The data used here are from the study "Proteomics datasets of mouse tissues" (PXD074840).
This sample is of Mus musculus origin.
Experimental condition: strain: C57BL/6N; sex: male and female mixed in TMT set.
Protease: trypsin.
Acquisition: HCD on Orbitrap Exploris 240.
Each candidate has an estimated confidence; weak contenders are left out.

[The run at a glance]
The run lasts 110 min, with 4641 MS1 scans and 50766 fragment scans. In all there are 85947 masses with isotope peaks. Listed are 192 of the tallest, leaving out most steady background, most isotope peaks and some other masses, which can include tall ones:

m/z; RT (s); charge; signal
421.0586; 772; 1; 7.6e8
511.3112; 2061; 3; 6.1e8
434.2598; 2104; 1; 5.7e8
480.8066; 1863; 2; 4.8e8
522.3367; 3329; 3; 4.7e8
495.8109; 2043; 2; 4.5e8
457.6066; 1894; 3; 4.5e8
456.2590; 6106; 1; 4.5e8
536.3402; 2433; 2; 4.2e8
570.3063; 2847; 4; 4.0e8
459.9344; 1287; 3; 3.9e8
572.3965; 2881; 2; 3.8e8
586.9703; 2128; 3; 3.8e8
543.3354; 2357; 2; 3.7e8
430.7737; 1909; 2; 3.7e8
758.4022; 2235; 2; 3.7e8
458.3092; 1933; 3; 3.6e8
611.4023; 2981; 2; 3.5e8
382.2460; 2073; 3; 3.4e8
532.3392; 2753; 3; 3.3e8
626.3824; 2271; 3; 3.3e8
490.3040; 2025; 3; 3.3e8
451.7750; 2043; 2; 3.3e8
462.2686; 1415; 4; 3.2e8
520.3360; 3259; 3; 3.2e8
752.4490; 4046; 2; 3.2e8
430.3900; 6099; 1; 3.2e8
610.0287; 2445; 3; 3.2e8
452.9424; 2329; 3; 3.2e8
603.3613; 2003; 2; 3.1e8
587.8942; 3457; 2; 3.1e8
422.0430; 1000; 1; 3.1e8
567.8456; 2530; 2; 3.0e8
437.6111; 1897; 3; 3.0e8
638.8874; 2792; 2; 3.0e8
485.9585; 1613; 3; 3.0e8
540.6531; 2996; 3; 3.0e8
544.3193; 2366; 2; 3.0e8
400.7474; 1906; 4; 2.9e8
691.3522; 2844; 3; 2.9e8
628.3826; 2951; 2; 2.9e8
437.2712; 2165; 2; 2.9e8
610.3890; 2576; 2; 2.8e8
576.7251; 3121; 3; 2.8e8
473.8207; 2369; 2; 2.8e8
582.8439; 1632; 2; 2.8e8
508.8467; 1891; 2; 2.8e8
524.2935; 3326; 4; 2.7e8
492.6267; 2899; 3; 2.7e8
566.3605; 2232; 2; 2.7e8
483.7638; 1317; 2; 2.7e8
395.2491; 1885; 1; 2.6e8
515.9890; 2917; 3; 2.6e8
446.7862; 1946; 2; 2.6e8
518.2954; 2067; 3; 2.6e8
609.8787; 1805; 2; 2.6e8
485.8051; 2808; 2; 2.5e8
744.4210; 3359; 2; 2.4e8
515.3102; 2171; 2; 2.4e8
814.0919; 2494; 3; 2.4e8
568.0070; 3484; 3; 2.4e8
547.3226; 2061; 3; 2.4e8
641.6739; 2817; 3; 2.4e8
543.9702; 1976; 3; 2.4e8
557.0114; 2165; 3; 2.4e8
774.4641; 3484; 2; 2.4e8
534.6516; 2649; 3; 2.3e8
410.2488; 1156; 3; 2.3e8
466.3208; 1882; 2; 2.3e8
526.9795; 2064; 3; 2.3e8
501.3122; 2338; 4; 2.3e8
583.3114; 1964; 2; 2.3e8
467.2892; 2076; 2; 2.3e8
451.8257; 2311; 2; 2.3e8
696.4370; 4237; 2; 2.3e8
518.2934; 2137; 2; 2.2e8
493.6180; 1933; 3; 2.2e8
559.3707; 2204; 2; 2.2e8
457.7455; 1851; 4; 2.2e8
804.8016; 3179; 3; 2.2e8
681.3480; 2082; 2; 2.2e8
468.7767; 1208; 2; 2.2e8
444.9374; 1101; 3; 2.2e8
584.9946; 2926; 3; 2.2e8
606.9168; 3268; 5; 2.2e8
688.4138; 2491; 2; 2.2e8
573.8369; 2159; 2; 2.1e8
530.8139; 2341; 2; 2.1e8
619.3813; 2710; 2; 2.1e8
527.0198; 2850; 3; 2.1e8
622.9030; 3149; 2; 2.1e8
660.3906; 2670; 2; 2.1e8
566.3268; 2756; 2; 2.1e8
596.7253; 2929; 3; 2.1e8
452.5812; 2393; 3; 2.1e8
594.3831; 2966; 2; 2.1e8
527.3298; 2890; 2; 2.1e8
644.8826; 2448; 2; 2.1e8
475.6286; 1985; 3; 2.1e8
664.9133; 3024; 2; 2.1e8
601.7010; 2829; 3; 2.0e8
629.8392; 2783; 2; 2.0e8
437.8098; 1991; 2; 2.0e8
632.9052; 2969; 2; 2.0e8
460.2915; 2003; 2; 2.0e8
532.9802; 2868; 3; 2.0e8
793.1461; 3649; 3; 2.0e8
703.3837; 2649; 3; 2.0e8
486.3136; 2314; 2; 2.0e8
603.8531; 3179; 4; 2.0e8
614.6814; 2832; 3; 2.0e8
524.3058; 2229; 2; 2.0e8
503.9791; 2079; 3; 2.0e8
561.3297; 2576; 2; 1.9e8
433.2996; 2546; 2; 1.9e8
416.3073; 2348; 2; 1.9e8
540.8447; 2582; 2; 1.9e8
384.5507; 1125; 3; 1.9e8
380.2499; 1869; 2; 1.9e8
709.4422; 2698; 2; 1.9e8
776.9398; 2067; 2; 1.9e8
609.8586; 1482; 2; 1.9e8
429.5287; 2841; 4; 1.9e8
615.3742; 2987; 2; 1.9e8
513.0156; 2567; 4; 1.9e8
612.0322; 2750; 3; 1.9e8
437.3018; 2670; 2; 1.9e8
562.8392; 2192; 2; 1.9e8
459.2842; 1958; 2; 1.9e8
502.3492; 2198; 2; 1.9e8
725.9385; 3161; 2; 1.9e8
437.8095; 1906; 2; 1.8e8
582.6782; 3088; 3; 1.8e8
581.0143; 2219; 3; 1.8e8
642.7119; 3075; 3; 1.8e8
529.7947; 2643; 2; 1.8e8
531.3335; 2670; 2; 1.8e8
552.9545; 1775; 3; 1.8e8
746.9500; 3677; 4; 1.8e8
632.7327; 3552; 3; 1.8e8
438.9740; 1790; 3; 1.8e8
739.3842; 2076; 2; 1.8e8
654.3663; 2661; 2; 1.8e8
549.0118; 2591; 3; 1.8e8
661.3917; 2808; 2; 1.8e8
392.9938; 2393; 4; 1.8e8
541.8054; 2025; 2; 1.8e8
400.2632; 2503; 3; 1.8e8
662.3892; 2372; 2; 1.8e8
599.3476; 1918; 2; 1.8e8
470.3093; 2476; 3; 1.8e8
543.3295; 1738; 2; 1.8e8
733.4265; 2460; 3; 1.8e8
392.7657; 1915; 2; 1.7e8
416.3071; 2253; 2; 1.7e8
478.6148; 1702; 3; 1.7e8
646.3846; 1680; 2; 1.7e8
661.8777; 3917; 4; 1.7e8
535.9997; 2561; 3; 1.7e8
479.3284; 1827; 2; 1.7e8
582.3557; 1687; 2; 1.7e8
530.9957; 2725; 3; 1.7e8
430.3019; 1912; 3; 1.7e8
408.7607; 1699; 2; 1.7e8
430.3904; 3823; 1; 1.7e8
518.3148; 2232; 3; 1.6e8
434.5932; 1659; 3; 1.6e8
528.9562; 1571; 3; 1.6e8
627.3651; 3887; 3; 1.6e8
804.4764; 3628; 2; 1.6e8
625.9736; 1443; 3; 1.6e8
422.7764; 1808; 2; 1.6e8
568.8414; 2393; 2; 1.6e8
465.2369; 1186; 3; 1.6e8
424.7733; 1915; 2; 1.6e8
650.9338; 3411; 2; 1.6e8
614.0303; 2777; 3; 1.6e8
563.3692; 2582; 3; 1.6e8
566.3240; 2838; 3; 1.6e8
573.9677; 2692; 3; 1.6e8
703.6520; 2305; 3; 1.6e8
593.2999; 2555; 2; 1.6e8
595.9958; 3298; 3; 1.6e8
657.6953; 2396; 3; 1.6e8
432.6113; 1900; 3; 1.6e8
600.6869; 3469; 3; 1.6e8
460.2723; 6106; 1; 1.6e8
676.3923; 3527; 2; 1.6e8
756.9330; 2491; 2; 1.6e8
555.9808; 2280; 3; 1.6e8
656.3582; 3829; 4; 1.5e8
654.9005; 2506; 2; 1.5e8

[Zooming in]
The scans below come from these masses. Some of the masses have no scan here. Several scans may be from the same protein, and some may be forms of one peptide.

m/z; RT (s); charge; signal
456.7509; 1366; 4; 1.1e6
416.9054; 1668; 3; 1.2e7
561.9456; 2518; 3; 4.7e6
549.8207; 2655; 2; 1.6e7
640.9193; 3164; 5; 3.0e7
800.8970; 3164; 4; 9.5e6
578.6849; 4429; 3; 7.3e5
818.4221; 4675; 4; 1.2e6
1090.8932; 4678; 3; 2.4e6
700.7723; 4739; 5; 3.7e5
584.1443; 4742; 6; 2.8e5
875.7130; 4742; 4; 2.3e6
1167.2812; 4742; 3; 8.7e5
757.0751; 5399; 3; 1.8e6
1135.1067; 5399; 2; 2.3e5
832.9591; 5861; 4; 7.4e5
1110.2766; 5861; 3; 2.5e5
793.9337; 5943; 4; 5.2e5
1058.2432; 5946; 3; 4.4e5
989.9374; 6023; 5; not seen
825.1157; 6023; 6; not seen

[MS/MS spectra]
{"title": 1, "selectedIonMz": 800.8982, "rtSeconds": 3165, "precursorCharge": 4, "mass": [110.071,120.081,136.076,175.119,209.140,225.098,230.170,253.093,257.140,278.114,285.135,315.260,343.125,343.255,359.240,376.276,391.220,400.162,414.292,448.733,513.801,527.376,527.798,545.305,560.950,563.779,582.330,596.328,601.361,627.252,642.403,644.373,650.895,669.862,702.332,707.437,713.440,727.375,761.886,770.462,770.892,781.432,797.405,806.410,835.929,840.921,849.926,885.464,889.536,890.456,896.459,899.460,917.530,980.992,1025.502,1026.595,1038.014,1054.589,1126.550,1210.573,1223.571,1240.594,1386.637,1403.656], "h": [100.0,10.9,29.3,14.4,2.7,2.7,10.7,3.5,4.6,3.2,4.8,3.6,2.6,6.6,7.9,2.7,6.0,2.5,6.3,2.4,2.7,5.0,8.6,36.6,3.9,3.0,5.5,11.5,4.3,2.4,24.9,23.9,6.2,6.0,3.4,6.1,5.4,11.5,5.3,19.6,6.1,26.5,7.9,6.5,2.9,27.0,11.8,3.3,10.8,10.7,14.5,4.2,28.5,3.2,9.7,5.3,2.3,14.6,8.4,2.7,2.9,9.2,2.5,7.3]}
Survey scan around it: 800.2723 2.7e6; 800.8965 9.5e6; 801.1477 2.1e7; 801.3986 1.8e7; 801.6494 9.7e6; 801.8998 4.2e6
Leading candidate: [TMT6plex]-IAIDAGFHHFDSASVYNTEDHVGEAIR (very strong)
Ion assignments: immonium H 110.071, immonium F 120.081, immonium Y 136.076, y1 175.119, internal-DH-28 225.098, tag ion 230.170, internal-DH 253.093, internal-FH-28 257.140, internal-YN 278.114, internal-FH 285.135, a1 315.260, b1 343.255, y3 359.240, y7^2 391.220, internal-HFD 400.162, b2 414.292, y8^2 448.733, b3 527.376, b8^2 527.798, y5 545.305, y10^2 563.779, b9^2 596.328, b4 642.403, y6 644.373, b10^2 669.862, y12^2 702.332, b5 713.440, b11^2 727.375, b12-18^2 761.886, b6 770.462, b12^2 770.892, y7 781.432, b13-18^2 797.405, b13^2 806.410, b14-18^2 840.921, b14^2 849.926, a7 889.536, b15-18^2 890.456, y8 896.459, b15^2 899.460, b7 917.530, b16^2 980.992, y9 1025.502, a8 1026.595, b17^2 1038.014, b8 1054.589, y10 1126.550, b20^2 1210.573, y11-17 1223.571, y11 1240.594, y12-17 1386.637, y12 1403.656

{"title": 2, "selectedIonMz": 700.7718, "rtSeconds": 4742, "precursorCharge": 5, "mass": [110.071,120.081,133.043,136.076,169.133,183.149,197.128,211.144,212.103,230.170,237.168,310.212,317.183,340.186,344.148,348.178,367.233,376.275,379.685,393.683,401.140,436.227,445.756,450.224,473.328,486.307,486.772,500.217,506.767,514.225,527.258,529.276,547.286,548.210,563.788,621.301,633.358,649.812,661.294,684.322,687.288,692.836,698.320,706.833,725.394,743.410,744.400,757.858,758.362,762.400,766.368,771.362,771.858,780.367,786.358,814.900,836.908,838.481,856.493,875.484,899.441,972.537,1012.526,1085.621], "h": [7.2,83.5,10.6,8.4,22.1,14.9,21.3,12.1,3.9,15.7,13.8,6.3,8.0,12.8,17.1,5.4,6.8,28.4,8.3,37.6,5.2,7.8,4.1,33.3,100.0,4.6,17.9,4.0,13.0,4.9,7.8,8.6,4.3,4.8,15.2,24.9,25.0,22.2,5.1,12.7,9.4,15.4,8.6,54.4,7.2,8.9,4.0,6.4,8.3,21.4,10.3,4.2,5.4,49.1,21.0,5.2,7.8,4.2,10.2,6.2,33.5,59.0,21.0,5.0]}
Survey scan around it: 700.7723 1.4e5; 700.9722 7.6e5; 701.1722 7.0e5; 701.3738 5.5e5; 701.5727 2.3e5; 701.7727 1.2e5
Leading candidate: [TMT6plex]-C[Carbamidomethyl]HC[Carbamidomethyl]VILNDGNFIPVLGFGTALPLEC[Carbamidomethyl]PK[TMT6plex] (very strong)
Ion assignments: immonium H 110.071, immonium F 120.081, immonium C(cam) 133.043, internal-PV-28 169.133, internal-IP-28 183.149, internal-PV 197.128, internal-IP 211.144, tag ion 230.170, y2^2 237.168, internal-IPV 310.212, y3^2 317.183, internal-PLE 340.186, b3^2 344.148, internal-PVLG 367.233, y1 376.275, b4^2 393.683, internal-NDGN 401.140, b5^2 450.224, y2 473.328, y6^2 486.772, internal-PLEC[Carbamidomethyl] 500.217, b6^2 506.767, b2 527.258, b7^2 563.788, b8^2 621.301, y3 633.358, b9^2 649.812, b3 687.288, b10-17^2 698.320, b10^2 706.833, a4 758.362, y4 762.400, b11-18^2 771.362, b11-17^2 771.858, b11^2 780.367, b4 786.358, b12^2 836.908, y5 875.484, b5 899.441, y6 972.537, b6 1012.526, y7 1085.621

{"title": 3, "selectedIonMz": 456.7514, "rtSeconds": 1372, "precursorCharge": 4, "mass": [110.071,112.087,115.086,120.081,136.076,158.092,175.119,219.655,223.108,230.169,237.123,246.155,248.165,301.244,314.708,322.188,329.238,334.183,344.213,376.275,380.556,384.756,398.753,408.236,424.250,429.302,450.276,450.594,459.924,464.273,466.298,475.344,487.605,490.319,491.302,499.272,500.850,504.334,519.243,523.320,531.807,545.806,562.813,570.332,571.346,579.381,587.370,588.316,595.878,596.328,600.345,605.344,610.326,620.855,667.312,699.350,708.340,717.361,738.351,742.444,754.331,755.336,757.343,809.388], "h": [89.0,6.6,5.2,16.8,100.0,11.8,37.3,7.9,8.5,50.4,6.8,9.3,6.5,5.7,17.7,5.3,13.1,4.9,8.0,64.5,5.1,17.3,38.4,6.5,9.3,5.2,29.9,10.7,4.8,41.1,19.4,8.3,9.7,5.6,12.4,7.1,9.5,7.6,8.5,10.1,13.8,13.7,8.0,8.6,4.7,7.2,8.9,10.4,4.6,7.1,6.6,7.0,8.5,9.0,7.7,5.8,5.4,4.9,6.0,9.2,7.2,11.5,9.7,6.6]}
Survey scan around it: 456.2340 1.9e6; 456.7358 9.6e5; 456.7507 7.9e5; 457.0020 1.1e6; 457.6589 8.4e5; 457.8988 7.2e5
Leading candidate: RK[TMT6plex]NPAMYENDK[TMT6plex] (very strong)
Ion assignments: immonium R-17 112.087, immonium Y 136.076, tag ion 230.169, y2^2 246.155, b3^2 314.708, y1 376.275, b5^2 398.753, b6^2 464.273, y2 491.302, b7^2 545.806, y3-17 588.316, y3 605.344, b8^2 610.326, y4-17 717.361

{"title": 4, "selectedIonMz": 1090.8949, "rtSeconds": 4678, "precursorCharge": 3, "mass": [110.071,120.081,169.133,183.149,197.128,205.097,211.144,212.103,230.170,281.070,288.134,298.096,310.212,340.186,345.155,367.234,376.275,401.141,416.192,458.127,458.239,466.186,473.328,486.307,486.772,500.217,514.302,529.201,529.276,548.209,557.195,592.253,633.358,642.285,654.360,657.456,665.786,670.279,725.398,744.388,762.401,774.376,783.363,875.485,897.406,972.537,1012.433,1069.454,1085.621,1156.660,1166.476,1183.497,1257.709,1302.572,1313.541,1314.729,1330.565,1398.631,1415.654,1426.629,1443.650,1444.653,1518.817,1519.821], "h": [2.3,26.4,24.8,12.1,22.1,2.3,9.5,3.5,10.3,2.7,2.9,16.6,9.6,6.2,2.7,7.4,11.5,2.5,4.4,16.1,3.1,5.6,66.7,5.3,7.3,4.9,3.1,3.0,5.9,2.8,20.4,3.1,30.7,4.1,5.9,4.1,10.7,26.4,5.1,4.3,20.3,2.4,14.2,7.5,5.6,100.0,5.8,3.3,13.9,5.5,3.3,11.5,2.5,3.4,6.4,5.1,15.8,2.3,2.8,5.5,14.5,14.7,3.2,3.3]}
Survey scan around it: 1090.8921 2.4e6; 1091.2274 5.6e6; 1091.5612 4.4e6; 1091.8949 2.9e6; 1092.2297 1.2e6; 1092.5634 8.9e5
Against scan 2, the neutral mass is about 229.16 Da lighter. The peaks in common include scan 2's y1, y2, y3, y4, y5, y6, y6^2 and y7. Moved by the same mass: that scan's b2 to 298.096, b3 to 458.127, b4 to 557.195, b5 to 670.279, b6 to 783.363.
Leading candidate: C[Carbamidomethyl]HC[Carbamidomethyl]VILNDGNFIPVLGFGTALPLEC[Carbamidomethyl]PK[TMT6plex] (very strong)
Ion assignments: immonium H 110.071, immonium F 120.081, internal-PV-28 169.133, internal-IP-28 183.149, internal-PV 197.128, internal-GF 205.097, internal-IP 211.144, tag ion 230.170, b2 298.096, internal-IPV 310.212, internal-PLE 340.186, internal-PVLG 367.234, y1 376.275, internal-NDGN 401.141, b3 458.127, y2 473.328, y6^2 486.772, internal-PLEC[Carbamidomethyl] 500.217, internal-PVLGF 514.302, a4 529.201, b4 557.195, b10^2 592.253, y3 633.358, a5 642.285, b11^2 665.786, b5 670.279, y4-18 744.388, y4 762.401, b6 783.363, y5 875.485, b7 897.406, y6 972.537, b8 1012.433, b9 1069.454, y7 1085.621, y8 1156.660, b10-17 1166.476, b10 1183.497, y9 1257.709, a11 1302.572, b11-17 1313.541, y10 1314.729, b11 1330.565, a12 1415.654, b12-17 1426.629, b12 1443.650, b12+i 1444.653, y12 1518.817, y12+i 1519.821

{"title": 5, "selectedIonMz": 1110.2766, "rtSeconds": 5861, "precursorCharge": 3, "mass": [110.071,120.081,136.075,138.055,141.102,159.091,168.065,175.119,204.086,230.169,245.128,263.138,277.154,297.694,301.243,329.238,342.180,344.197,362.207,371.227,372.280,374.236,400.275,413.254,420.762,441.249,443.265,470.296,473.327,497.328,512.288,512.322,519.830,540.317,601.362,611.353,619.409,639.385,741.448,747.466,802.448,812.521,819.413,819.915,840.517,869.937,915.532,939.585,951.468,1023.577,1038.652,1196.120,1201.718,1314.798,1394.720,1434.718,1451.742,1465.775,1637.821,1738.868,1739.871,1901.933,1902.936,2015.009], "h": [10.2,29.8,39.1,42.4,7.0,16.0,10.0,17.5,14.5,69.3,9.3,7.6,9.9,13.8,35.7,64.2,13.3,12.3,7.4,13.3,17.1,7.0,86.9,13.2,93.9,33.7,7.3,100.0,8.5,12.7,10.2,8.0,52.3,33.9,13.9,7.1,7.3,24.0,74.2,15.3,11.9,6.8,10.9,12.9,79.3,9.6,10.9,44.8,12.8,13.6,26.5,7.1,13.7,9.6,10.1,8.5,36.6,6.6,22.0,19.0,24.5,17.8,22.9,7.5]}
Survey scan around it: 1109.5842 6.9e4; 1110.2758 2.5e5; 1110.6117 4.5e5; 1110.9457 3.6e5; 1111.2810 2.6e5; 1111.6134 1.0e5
Leading candidate: [TMT6plex]-VAPPFVVVYLIYTWGNQEFEQSK[TMT6plex]R (very strong)
Ion assignments: immonium F 120.081, immonium Y 136.075, immonium W 159.091, y1 175.119, tag ion 230.169, internal-PF 245.128, internal-VY 263.138, internal-YL 277.154, a1 301.243, b1 329.238, internal-PPF 342.180, internal-PFV 344.197, internal-VVY 362.207, a2 372.280, y4^2 374.236, b2 400.275, internal-PPFV 441.249, internal-PFVV 443.265, b3 497.328, y6^2 512.288, internal-PPFVV 540.317, y3 619.409, internal-PPFVVV 639.385, b5 741.448, y4 747.466, a6 812.521, y11^2 819.413, y11^2+i 819.915, b6 840.517, y12^2 869.937, b7 939.585, y13^2 951.468, y6 1023.577, b8 1038.652, b9 1201.718, b10 1314.798, y9 1394.720, y10-17 1434.718, y10 1451.742, y11 1637.821, y12 1738.868, y12+i 1739.871, y13 1901.933, y13+i 1902.936, y14 2015.009

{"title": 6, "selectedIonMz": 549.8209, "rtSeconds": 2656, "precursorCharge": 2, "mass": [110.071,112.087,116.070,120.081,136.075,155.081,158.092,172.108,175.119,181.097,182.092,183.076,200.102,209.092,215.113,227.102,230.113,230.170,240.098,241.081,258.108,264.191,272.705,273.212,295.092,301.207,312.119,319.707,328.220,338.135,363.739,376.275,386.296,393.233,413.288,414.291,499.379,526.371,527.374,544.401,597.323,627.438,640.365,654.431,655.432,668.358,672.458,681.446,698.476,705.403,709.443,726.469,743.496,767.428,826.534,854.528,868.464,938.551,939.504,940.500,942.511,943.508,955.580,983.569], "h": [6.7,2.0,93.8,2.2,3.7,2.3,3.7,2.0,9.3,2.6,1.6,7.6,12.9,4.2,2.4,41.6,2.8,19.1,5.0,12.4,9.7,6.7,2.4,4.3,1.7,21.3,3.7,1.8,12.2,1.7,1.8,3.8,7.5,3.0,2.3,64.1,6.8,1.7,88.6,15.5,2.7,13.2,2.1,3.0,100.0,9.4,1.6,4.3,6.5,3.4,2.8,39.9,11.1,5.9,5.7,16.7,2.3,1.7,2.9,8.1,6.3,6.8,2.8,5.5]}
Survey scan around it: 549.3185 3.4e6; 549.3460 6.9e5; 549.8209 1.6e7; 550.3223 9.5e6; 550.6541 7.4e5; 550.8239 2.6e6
Leading candidate: [TMT6plex]-ALLQAQEP (very strong)
Ion assignments: y1 116.070, internal-QA-28 172.108, internal-QA 200.102, y2-18 227.102, internal-QE-28 230.113, tag ion 230.170, internal-QE-18 240.098, internal-QE 258.108, a1 273.212, b1 301.207, a2 386.296, b2 414.291, a3 499.379, b3 527.374, a4 627.438, b4 655.432, a5 698.476, b5-17 709.443, b5 726.469, a6 826.534, b6 854.528, a7 955.580, b7 983.569

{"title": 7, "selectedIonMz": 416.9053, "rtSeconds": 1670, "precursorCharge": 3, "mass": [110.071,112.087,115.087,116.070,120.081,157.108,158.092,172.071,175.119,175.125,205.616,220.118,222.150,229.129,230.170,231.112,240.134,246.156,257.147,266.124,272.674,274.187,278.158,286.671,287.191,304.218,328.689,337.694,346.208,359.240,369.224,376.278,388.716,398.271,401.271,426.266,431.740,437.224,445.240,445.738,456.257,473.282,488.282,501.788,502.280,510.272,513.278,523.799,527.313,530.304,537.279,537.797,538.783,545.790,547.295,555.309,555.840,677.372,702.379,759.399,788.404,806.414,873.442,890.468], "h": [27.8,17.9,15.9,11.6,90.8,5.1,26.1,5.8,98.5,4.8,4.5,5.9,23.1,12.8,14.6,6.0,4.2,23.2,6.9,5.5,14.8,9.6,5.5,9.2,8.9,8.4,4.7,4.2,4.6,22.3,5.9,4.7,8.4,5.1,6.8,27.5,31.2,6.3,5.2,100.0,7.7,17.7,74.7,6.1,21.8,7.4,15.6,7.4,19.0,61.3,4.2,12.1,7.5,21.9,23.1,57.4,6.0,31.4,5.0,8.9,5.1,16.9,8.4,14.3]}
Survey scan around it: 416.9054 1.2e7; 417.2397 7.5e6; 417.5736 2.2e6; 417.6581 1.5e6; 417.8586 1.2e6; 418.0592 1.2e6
Leading candidate: [TMT6plex]-GREFGNLAR (very strong)
Ion assignments: immonium R-17 112.087, immonium F 120.081, y1-18 157.108, y1-17 158.092, internal-GN 172.071, y1 175.119, b2^2 222.150, y2-17 229.129, tag ion 230.170, y2 246.156, b3-17^2 278.158, b3^2 286.671, b1 287.191, y3 359.240, b5^2 388.716, b2-17 426.266, b6-17^2 437.224, b6^2 445.738, y4-17 456.257, y4 473.282, b7^2 502.280, y5-17 513.278, y5 530.304, b8^2 537.797, b3-17 555.309, y6 677.372, b4-17 702.379, b5-17 759.399, y7-18 788.404, y7 806.414, b6-17 873.442, b6 890.468

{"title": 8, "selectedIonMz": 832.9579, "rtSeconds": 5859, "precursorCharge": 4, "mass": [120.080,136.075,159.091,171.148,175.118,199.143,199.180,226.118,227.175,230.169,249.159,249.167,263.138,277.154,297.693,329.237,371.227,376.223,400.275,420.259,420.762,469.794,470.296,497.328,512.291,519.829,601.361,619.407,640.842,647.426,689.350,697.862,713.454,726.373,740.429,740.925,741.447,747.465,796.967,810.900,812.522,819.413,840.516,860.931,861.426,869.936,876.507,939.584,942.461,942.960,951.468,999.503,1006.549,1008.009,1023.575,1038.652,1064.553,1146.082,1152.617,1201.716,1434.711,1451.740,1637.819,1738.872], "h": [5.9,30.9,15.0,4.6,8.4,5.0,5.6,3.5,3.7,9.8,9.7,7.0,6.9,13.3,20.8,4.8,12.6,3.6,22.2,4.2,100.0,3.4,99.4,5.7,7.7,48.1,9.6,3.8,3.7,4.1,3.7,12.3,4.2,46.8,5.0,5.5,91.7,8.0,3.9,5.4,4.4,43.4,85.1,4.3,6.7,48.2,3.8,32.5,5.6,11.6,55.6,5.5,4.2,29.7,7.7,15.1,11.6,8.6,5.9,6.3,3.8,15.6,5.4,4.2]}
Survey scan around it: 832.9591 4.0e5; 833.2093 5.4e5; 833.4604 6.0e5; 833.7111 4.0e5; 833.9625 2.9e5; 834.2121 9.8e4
Same neutral mass as scan 5, at another charge and at about the same time. The peaks in common include that scan's y6, y6^2, y10, y11, y11^2, y12, y12^2 and y13^2.
Leading candidate: [TMT6plex]-VAPPFVVVYLIYTWGNQEFEQSK[TMT6plex]R (very strong)
Ion assignments: immonium F 120.080, immonium Y 136.075, immonium W 159.091, internal-VV-28 171.148, y1 175.118, internal-VV 199.143, internal-LI-28 199.180, internal-LI 227.175, tag ion 230.169, internal-YL-28 249.159, internal-VY 263.138, internal-YL 277.154, b1 329.237, internal-VYL 376.223, b2 400.275, b3 497.328, y6^2 512.291, y3 619.407, y8^2 640.842, y9-17^2 689.350, y9^2 697.862, a5 713.454, y10^2 726.373, b5 741.447, y4 747.465, y11-17^2 810.900, a6 812.522, y11^2 819.413, b6 840.516, y12-18^2 860.931, y12-17^2 861.426, y12^2 869.936, y5 876.507, b7 939.584, y13-18^2 942.461, y13-17^2 942.960, y13^2 951.468, y14-17^2 999.503, y6-17 1006.549, y14^2 1008.009, y6 1023.575, b8 1038.652, y15^2 1064.553, y16^2 1146.082, y7 1152.617, b9 1201.716, y10-17 1434.711, y10 1451.740, y11 1637.819, y12 1738.872

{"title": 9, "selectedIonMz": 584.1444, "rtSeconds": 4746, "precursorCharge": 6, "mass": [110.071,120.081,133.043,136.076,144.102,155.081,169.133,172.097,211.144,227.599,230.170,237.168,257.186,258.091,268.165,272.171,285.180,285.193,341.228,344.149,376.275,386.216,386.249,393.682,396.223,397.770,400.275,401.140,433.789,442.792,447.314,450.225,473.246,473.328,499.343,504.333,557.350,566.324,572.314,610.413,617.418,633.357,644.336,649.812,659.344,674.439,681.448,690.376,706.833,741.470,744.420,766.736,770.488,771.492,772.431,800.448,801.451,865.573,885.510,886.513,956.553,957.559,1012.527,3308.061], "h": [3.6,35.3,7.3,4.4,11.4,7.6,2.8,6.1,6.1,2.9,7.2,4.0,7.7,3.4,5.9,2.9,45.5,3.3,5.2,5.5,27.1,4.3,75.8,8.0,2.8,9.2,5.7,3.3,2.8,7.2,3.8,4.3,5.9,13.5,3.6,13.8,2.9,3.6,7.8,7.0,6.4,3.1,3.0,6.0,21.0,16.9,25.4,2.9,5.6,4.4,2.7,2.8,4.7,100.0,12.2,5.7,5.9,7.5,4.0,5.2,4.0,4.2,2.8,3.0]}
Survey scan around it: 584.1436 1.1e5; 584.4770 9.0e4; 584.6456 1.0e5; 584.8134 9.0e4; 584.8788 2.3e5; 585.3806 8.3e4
The same neutral mass as scan 2, at another charge and at about the same time. Shared peaks include scan 2's b5^2, b6, b9^2, b10^2, y1, y2, y2^2 and y3.
Leading candidate: [TMT6plex]-C[Carbamidomethyl]HC[Carbamidomethyl]VILNDGNFIPVLGFGTALPLEC[Carbamidomethyl]PK[TMT6plex] (strong)
Ion assignments: immonium H 110.071, immonium F 120.081, immonium C(cam) 133.043, tag ion 230.170, y2^2 237.168, b3^2 344.149, y1 376.275, b4^2 393.682, b5^2 450.225, y2 473.328, y3 633.357, b9^2 649.812, b10^2 706.833, b6 1012.527

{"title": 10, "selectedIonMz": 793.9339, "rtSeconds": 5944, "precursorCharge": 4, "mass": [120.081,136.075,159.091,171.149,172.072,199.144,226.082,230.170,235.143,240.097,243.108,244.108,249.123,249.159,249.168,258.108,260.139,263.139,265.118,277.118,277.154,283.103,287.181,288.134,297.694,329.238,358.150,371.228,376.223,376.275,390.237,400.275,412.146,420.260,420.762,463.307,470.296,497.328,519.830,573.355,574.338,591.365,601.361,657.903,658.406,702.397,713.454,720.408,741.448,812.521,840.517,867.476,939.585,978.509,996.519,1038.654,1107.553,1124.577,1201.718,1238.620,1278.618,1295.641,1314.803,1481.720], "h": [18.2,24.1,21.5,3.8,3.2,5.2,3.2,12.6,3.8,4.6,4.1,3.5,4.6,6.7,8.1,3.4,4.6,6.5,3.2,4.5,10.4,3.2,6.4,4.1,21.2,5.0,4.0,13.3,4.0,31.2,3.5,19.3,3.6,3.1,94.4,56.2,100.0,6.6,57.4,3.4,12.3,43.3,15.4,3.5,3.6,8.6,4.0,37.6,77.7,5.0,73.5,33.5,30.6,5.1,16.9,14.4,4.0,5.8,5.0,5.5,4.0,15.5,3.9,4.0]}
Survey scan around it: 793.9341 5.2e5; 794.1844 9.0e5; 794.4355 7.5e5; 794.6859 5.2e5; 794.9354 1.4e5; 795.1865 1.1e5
Compared with scan 8, this peptide measures about 156.10 Da lighter. Shared peaks include that scan's b1, b2, b3, b5, b6, b7, b8 and b9. Shifted by that mass: that scan's y3 to 463.307 (y2 here), y4 to 591.365 (y3 here), y5 to 720.408 (y4 here), y6 to 867.476 (y5 here), y7 to 996.519 (y6 here).
Leading candidate: [TMT6plex]-VAPPFVVVYLIYTWGNQEFEQSK[TMT6plex] (very strong)
Ion assignments: immonium F 120.081, immonium Y 136.075, immonium W 159.091, internal-VV-28 171.149, internal-GN 172.072, internal-VV 199.144, tag ion 230.170, internal-VY-28 235.143, internal-QE-18 240.097, internal-NQ 243.108, internal-WG 244.108, internal-EF-28 249.123, internal-YL-28 249.159, internal-QE 258.108, internal-TW-28 260.139, internal-VY 263.139, internal-YT 265.118, internal-EF 277.118, internal-YL 277.154, y3-18^2 287.181, internal-TW 288.134, b1 329.238, internal-WGN 358.150, internal-VYL 376.223, y1 376.275, internal-YLI 390.237, b2 400.275, y2 463.307, b3 497.328, y3-18 573.355, y3-17 574.338, y3 591.365, y4-18 702.397, a5 713.454, y4 720.408, b5 741.448, a6 812.521, b6 840.517, y5 867.476, b7 939.585, y6-18 978.509, y6 996.519, b8 1038.654, y7-17 1107.553, y7 1124.577, b9 1201.718, y8 1238.620, y9-17 1278.618, y9 1295.641, b10 1314.803, y10 1481.720

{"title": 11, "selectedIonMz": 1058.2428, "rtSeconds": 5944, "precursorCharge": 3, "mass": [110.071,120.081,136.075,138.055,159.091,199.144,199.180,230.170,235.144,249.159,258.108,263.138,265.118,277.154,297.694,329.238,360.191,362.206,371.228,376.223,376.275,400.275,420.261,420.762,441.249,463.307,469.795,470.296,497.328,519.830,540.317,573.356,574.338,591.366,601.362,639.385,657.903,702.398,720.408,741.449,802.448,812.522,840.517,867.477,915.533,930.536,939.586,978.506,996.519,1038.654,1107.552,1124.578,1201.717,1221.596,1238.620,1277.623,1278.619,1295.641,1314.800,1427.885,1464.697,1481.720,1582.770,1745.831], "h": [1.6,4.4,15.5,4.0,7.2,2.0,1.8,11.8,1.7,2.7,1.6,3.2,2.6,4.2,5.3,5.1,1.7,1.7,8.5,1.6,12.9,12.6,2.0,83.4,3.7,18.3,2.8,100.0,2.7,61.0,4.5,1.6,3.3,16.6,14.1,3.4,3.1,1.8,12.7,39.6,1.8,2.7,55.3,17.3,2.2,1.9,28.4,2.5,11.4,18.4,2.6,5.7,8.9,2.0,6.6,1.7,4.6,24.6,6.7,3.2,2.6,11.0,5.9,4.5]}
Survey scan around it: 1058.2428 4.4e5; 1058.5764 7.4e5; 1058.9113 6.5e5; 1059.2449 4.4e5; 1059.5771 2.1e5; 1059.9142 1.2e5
Same neutral mass as scan 10, in a different charge state and at about the same time. The peaks in common include that scan's y3, y4, y5, y6, y7, y8, y9 and y10.
Leading candidate: [TMT6plex]-VAPPFVVVYLIYTWGNQEFEQSK[TMT6plex] (very strong)
Ion assignments: immonium F 120.081, immonium Y 136.075, immonium W 159.091, internal-VV 199.144, tag ion 230.170, internal-VY-28 235.144, internal-YL-28 249.159, internal-QE 258.108, internal-VY 263.138, internal-YT 265.118, internal-YL 277.154, b1 329.238, internal-VVY 362.206, internal-VYL 376.223, y1 376.275, b2 400.275, internal-PPFV 441.249, y2 463.307, b3 497.328, internal-PPFVV 540.317, y3-18 573.356, y3-17 574.338, y3 591.366, internal-PPFVVV 639.385, y4-18 702.398, y4 720.408, b5 741.449, a6 812.522, b6 840.517, y5 867.477, b7 939.586, y6-18 978.506, y6 996.519, b8 1038.654, y7-17 1107.552, y7 1124.578, b9 1201.717, y8-17 1221.596, y8 1238.620, y9-18 1277.623, y9-17 1278.619, y9 1295.641, b10 1314.800, b11 1427.885, y10-17 1464.697, y10 1481.720, y11 1582.770, y12 1745.831

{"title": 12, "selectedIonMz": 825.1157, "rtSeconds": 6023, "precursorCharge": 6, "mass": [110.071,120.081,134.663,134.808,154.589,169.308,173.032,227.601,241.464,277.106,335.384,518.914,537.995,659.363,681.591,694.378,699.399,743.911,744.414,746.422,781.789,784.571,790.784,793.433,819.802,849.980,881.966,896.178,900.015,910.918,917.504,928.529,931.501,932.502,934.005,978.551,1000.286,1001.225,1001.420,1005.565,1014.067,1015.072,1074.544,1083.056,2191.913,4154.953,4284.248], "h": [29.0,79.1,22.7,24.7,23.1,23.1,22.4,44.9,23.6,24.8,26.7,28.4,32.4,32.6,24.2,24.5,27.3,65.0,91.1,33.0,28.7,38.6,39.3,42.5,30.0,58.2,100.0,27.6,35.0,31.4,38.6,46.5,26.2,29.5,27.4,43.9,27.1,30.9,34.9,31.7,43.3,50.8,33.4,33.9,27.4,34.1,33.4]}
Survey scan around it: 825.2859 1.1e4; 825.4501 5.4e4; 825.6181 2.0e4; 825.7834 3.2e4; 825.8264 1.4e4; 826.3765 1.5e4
Leading candidate: [TMT6plex]-DLQEDK[TMT6plex]EAVFEVSDTMIAVLQVATGVISTLQIHRENMK[TMT6plex] (strong)
Ion assignments: immonium H 110.071, immonium F 120.081, b8^2 694.378, y9^2 699.399, b9^2 743.911, b9^2+i 744.414, y11^2 793.433, y12^2 849.980, b11^2 881.966, b12^2 931.501, y15^2 978.551, y16^2 1014.067, b15-17^2 1074.544, b15^2 1083.056

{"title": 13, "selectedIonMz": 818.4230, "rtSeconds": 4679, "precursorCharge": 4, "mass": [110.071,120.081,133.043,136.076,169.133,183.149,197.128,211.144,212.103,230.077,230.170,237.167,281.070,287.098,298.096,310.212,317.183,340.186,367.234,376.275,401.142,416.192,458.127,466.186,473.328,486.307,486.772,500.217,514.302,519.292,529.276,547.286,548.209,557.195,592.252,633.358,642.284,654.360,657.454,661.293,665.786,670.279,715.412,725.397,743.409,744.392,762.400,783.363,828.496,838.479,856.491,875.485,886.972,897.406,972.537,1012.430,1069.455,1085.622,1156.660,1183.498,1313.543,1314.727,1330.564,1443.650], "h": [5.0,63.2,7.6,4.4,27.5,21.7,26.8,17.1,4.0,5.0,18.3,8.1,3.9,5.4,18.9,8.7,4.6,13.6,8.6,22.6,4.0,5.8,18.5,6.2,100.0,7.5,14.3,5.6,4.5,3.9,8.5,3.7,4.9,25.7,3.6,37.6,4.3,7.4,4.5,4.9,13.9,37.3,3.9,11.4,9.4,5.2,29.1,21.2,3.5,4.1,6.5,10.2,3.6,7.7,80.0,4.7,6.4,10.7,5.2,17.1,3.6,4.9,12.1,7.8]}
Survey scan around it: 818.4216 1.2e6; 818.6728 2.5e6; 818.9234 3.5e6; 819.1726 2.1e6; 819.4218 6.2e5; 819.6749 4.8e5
Same neutral mass as scan 4, in a different charge state and at about the same time. The peaks in common include scan 4's y3, y4, y5, y6, y6^2, y7, y8 and y10.
Leading candidate: C[Carbamidomethyl]HC[Carbamidomethyl]VILNDGNFIPVLGFGTALPLEC[Carbamidomethyl]PK[TMT6plex] (very strong)
Ion assignments: immonium H 110.071, immonium F 120.081, a1 133.043, internal-PV-28 169.133, internal-IP-28 183.149, internal-PV 197.128, internal-IP 211.144, internal-ND 230.077, tag ion 230.170, y2^2 237.167, internal-NDG 287.098, b2 298.096, internal-IPV 310.212, y3^2 317.183, internal-PLE 340.186, internal-PVLG 367.234, y1 376.275, internal-NDGN 401.142, b3 458.127, y2 473.328, y6^2 486.772, internal-PLEC[Carbamidomethyl] 500.217, internal-PVLGF 514.302, b4 557.195, b10^2 592.252, y3 633.358, a5 642.284, b11^2 665.786, b5 670.279, y4-18 744.392, y4 762.400, b6 783.363, y5 875.485, b7 897.406, y6 972.537, b8 1012.430, b9 1069.455, y7 1085.622, y8 1156.660, b10 1183.498, b11-17 1313.543, y10 1314.727, b11 1330.564, b12 1443.650

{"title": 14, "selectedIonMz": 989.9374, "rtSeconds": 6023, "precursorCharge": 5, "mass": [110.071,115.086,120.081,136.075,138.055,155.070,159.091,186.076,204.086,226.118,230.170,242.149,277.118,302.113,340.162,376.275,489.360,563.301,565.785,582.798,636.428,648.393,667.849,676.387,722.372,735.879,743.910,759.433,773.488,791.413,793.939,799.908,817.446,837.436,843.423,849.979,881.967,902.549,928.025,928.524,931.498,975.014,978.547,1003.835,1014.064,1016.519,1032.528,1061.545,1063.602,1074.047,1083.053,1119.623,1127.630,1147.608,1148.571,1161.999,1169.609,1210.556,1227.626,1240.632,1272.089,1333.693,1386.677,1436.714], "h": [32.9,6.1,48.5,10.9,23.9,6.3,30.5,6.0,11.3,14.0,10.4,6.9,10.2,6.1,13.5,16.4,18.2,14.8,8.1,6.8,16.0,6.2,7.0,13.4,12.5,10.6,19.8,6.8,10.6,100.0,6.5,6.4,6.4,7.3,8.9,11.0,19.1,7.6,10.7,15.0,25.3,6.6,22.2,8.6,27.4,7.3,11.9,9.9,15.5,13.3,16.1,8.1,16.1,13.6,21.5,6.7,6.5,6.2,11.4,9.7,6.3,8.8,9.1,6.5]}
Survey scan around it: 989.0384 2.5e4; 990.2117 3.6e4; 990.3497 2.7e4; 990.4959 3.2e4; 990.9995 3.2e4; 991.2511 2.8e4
Same neutral mass as scan 12, at another charge and at about the same time. Recurring here: scan 12's b9^2, b11^2, b12^2, b15^2, y12^2, y15^2 and y16^2.
Leading candidate: [TMT6plex]-DLQEDK[TMT6plex]EAVFEVSDTMIAVLQVATGVISTLQIHRENMK[TMT6plex] (strong)
Ion assignments: immonium H 110.071, immonium F 120.081, tag ion 230.170, internal-LQ 242.149, internal-FE 277.118, y1 376.275, b9^2 743.910, b10^2 817.446, y12^2 849.979, b11^2 881.967, y14^2 928.025, y14^2+i 928.524, b12^2 931.498, b13^2 975.014, y15^2 978.547, y16^2 1014.064, b14^2 1032.528, y17^2 1063.602, b15-18^2 1074.047, b15^2 1083.053, y18^2 1127.630, b16^2 1148.571, b18^2 1240.632

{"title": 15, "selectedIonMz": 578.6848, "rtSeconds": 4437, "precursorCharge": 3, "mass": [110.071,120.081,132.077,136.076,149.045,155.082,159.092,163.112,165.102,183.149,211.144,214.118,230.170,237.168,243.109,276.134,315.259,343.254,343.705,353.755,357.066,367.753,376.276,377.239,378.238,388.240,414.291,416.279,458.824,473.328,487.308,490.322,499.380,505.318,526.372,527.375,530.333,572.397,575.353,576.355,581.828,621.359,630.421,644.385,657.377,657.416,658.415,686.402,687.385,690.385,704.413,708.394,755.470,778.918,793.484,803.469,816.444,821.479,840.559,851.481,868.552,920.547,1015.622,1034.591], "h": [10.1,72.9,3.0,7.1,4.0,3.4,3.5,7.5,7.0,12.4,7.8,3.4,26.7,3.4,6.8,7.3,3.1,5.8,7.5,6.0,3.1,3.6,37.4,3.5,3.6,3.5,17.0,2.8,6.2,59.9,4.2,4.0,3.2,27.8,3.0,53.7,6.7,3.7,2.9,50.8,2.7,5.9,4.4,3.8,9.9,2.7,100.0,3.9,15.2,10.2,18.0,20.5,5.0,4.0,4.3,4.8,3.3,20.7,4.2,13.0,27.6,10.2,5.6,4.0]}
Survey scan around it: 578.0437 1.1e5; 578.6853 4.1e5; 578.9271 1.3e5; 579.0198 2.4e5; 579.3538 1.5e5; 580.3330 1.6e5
Leading candidate: [TMT6plex]-FLMSLVNQVPK[TMT6plex] (very strong)
Ion assignments: immonium F 120.081, tag ion 230.170, y2^2 237.168, y1 376.276, b1 377.239, y2 473.328, b2 490.322, y7-17^2 505.318, y3 572.397, b3 621.359, b4-18 690.385, b4 708.394, a5 793.484, b5-18 803.469, b5 821.479, b6 920.547, b7 1034.591

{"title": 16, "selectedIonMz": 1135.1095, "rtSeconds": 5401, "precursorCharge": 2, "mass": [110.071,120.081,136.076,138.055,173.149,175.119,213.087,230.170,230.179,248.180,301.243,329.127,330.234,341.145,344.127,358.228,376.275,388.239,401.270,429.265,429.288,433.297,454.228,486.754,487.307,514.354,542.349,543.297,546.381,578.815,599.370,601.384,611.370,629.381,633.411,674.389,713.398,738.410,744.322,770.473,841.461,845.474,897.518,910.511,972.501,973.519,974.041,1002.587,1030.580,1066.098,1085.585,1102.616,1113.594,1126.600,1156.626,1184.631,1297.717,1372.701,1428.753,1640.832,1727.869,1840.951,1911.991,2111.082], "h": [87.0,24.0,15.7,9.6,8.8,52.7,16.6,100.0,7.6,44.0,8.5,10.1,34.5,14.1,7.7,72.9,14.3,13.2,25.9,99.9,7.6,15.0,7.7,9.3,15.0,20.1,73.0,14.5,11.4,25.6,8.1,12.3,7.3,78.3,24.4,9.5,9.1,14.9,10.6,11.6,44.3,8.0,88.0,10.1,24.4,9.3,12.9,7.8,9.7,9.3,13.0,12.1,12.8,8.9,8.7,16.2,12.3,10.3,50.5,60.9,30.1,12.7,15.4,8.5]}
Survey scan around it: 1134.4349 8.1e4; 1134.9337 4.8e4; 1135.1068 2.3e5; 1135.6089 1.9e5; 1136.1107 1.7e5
Leading candidate: [TMT6plex]-QALSPDMLATDLAYYLVR (very strong)
Ion assignments: immonium Y 136.076, y1 175.119, internal-PD 213.087, tag ion 230.170, a1 330.234, internal-PDM 344.127, b1 358.228, a2 401.270, b2 429.265, a3 514.354, b3 542.349, a4 601.384, b4-18 611.370, b4 629.381, y5 713.398, b6 841.461, y7 897.518, b7 972.501, b8 1085.585, y9 1113.594, parent-17^2 1126.600, b9 1156.626, y10 1184.631, y11 1297.717, b11 1372.701, y12 1428.753, y14 1640.832, y15 1727.869, y16 1840.951, y17 1911.991

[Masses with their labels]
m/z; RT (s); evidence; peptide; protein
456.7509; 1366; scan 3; RK[TMT6plex]NPAMYENDK[TMT6plex]; Uqcrq
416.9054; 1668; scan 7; [TMT6plex]-GREFGNLAR; Uqcrq
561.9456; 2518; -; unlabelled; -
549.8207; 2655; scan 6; [TMT6plex]-ALLQAQEP; Asl
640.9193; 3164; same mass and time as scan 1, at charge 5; [TMT6plex]-IAIDAGFHHFDSASVYNTEDHVGEAIR; Akr1c21
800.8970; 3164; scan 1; [TMT6plex]-IAIDAGFHHFDSASVYNTEDHVGEAIR; Akr1c21
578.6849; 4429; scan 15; [TMT6plex]-FLMSLVNQVPK[TMT6plex]; Eif3f
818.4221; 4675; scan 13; C[Carbamidomethyl]HC[Carbamidomethyl]VILNDGNFIPVLGFGTALPLEC[Carbamidomethyl]PK[TMT6plex]; Akr1c21
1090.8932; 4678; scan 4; C[Carbamidomethyl]HC[Carbamidomethyl]VILNDGNFIPVLGFGTALPLEC[Carbamidomethyl]PK[TMT6plex]; Akr1c21
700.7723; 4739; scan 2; [TMT6plex]-C[Carbamidomethyl]HC[Carbamidomethyl]VILNDGNFIPVLGFGTALPLEC[Carbamidomethyl]PK[TMT6plex]; Akr1c21
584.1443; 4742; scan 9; [TMT6plex]-C[Carbamidomethyl]HC[Carbamidomethyl]VILNDGNFIPVLGFGTALPLEC[Carbamidomethyl]PK[TMT6plex]; Akr1c21
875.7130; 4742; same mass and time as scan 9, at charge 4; [TMT6plex]-C[Carbamidomethyl]HC[Carbamidomethyl]VILNDGNFIPVLGFGTALPLEC[Carbamidomethyl]PK[TMT6plex]; Akr1c21
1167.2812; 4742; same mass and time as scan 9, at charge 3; [TMT6plex]-C[Carbamidomethyl]HC[Carbamidomethyl]VILNDGNFIPVLGFGTALPLEC[Carbamidomethyl]PK[TMT6plex]; Akr1c21
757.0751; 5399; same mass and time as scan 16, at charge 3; [TMT6plex]-QALSPDMLATDLAYYLVR; Asl
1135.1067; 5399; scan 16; [TMT6plex]-QALSPDMLATDLAYYLVR; Asl
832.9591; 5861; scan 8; [TMT6plex]-VAPPFVVVYLIYTWGNQEFEQSK[TMT6plex]R; Uqcrq
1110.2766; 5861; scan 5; [TMT6plex]-VAPPFVVVYLIYTWGNQEFEQSK[TMT6plex]R; Uqcrq
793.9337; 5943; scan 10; [TMT6plex]-VAPPFVVVYLIYTWGNQEFEQSK[TMT6plex]; Uqcrq
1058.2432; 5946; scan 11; [TMT6plex]-VAPPFVVVYLIYTWGNQEFEQSK[TMT6plex]; Uqcrq
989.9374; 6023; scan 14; [TMT6plex]-DLQEDK[TMT6plex]EAVFEVSDTMIAVLQVATGVISTLQIHRENMK[TMT6plex]; Asl
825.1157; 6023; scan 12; [TMT6plex]-DLQEDK[TMT6plex]EAVFEVSDTMIAVLQVATGVISTLQIHRENMK[TMT6plex]; Asl

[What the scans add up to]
- Scans 1, 2, 4, 9 and 13: 2 peptides of Aldo-keto reductase family 1 member C21 (Akr1c21, Q91WR5). These scans cover residues 5-31 and 40-66 of its 323 residues.
- Scans 3, 5, 7, 8, 10 and 11: 4 peptides of Cytochrome b-c1 complex subunit 8 (Uqcrq, Q9CQ69). These scans cover residues 2-10 and 49-82 of its 82 residues.
- Scans 6, 12, 14 and 16: 3 peptides of Argininosuccinate lyase (Asl, Q91YI0). These scans cover residues 324-379 and 457-464 of its 464 residues.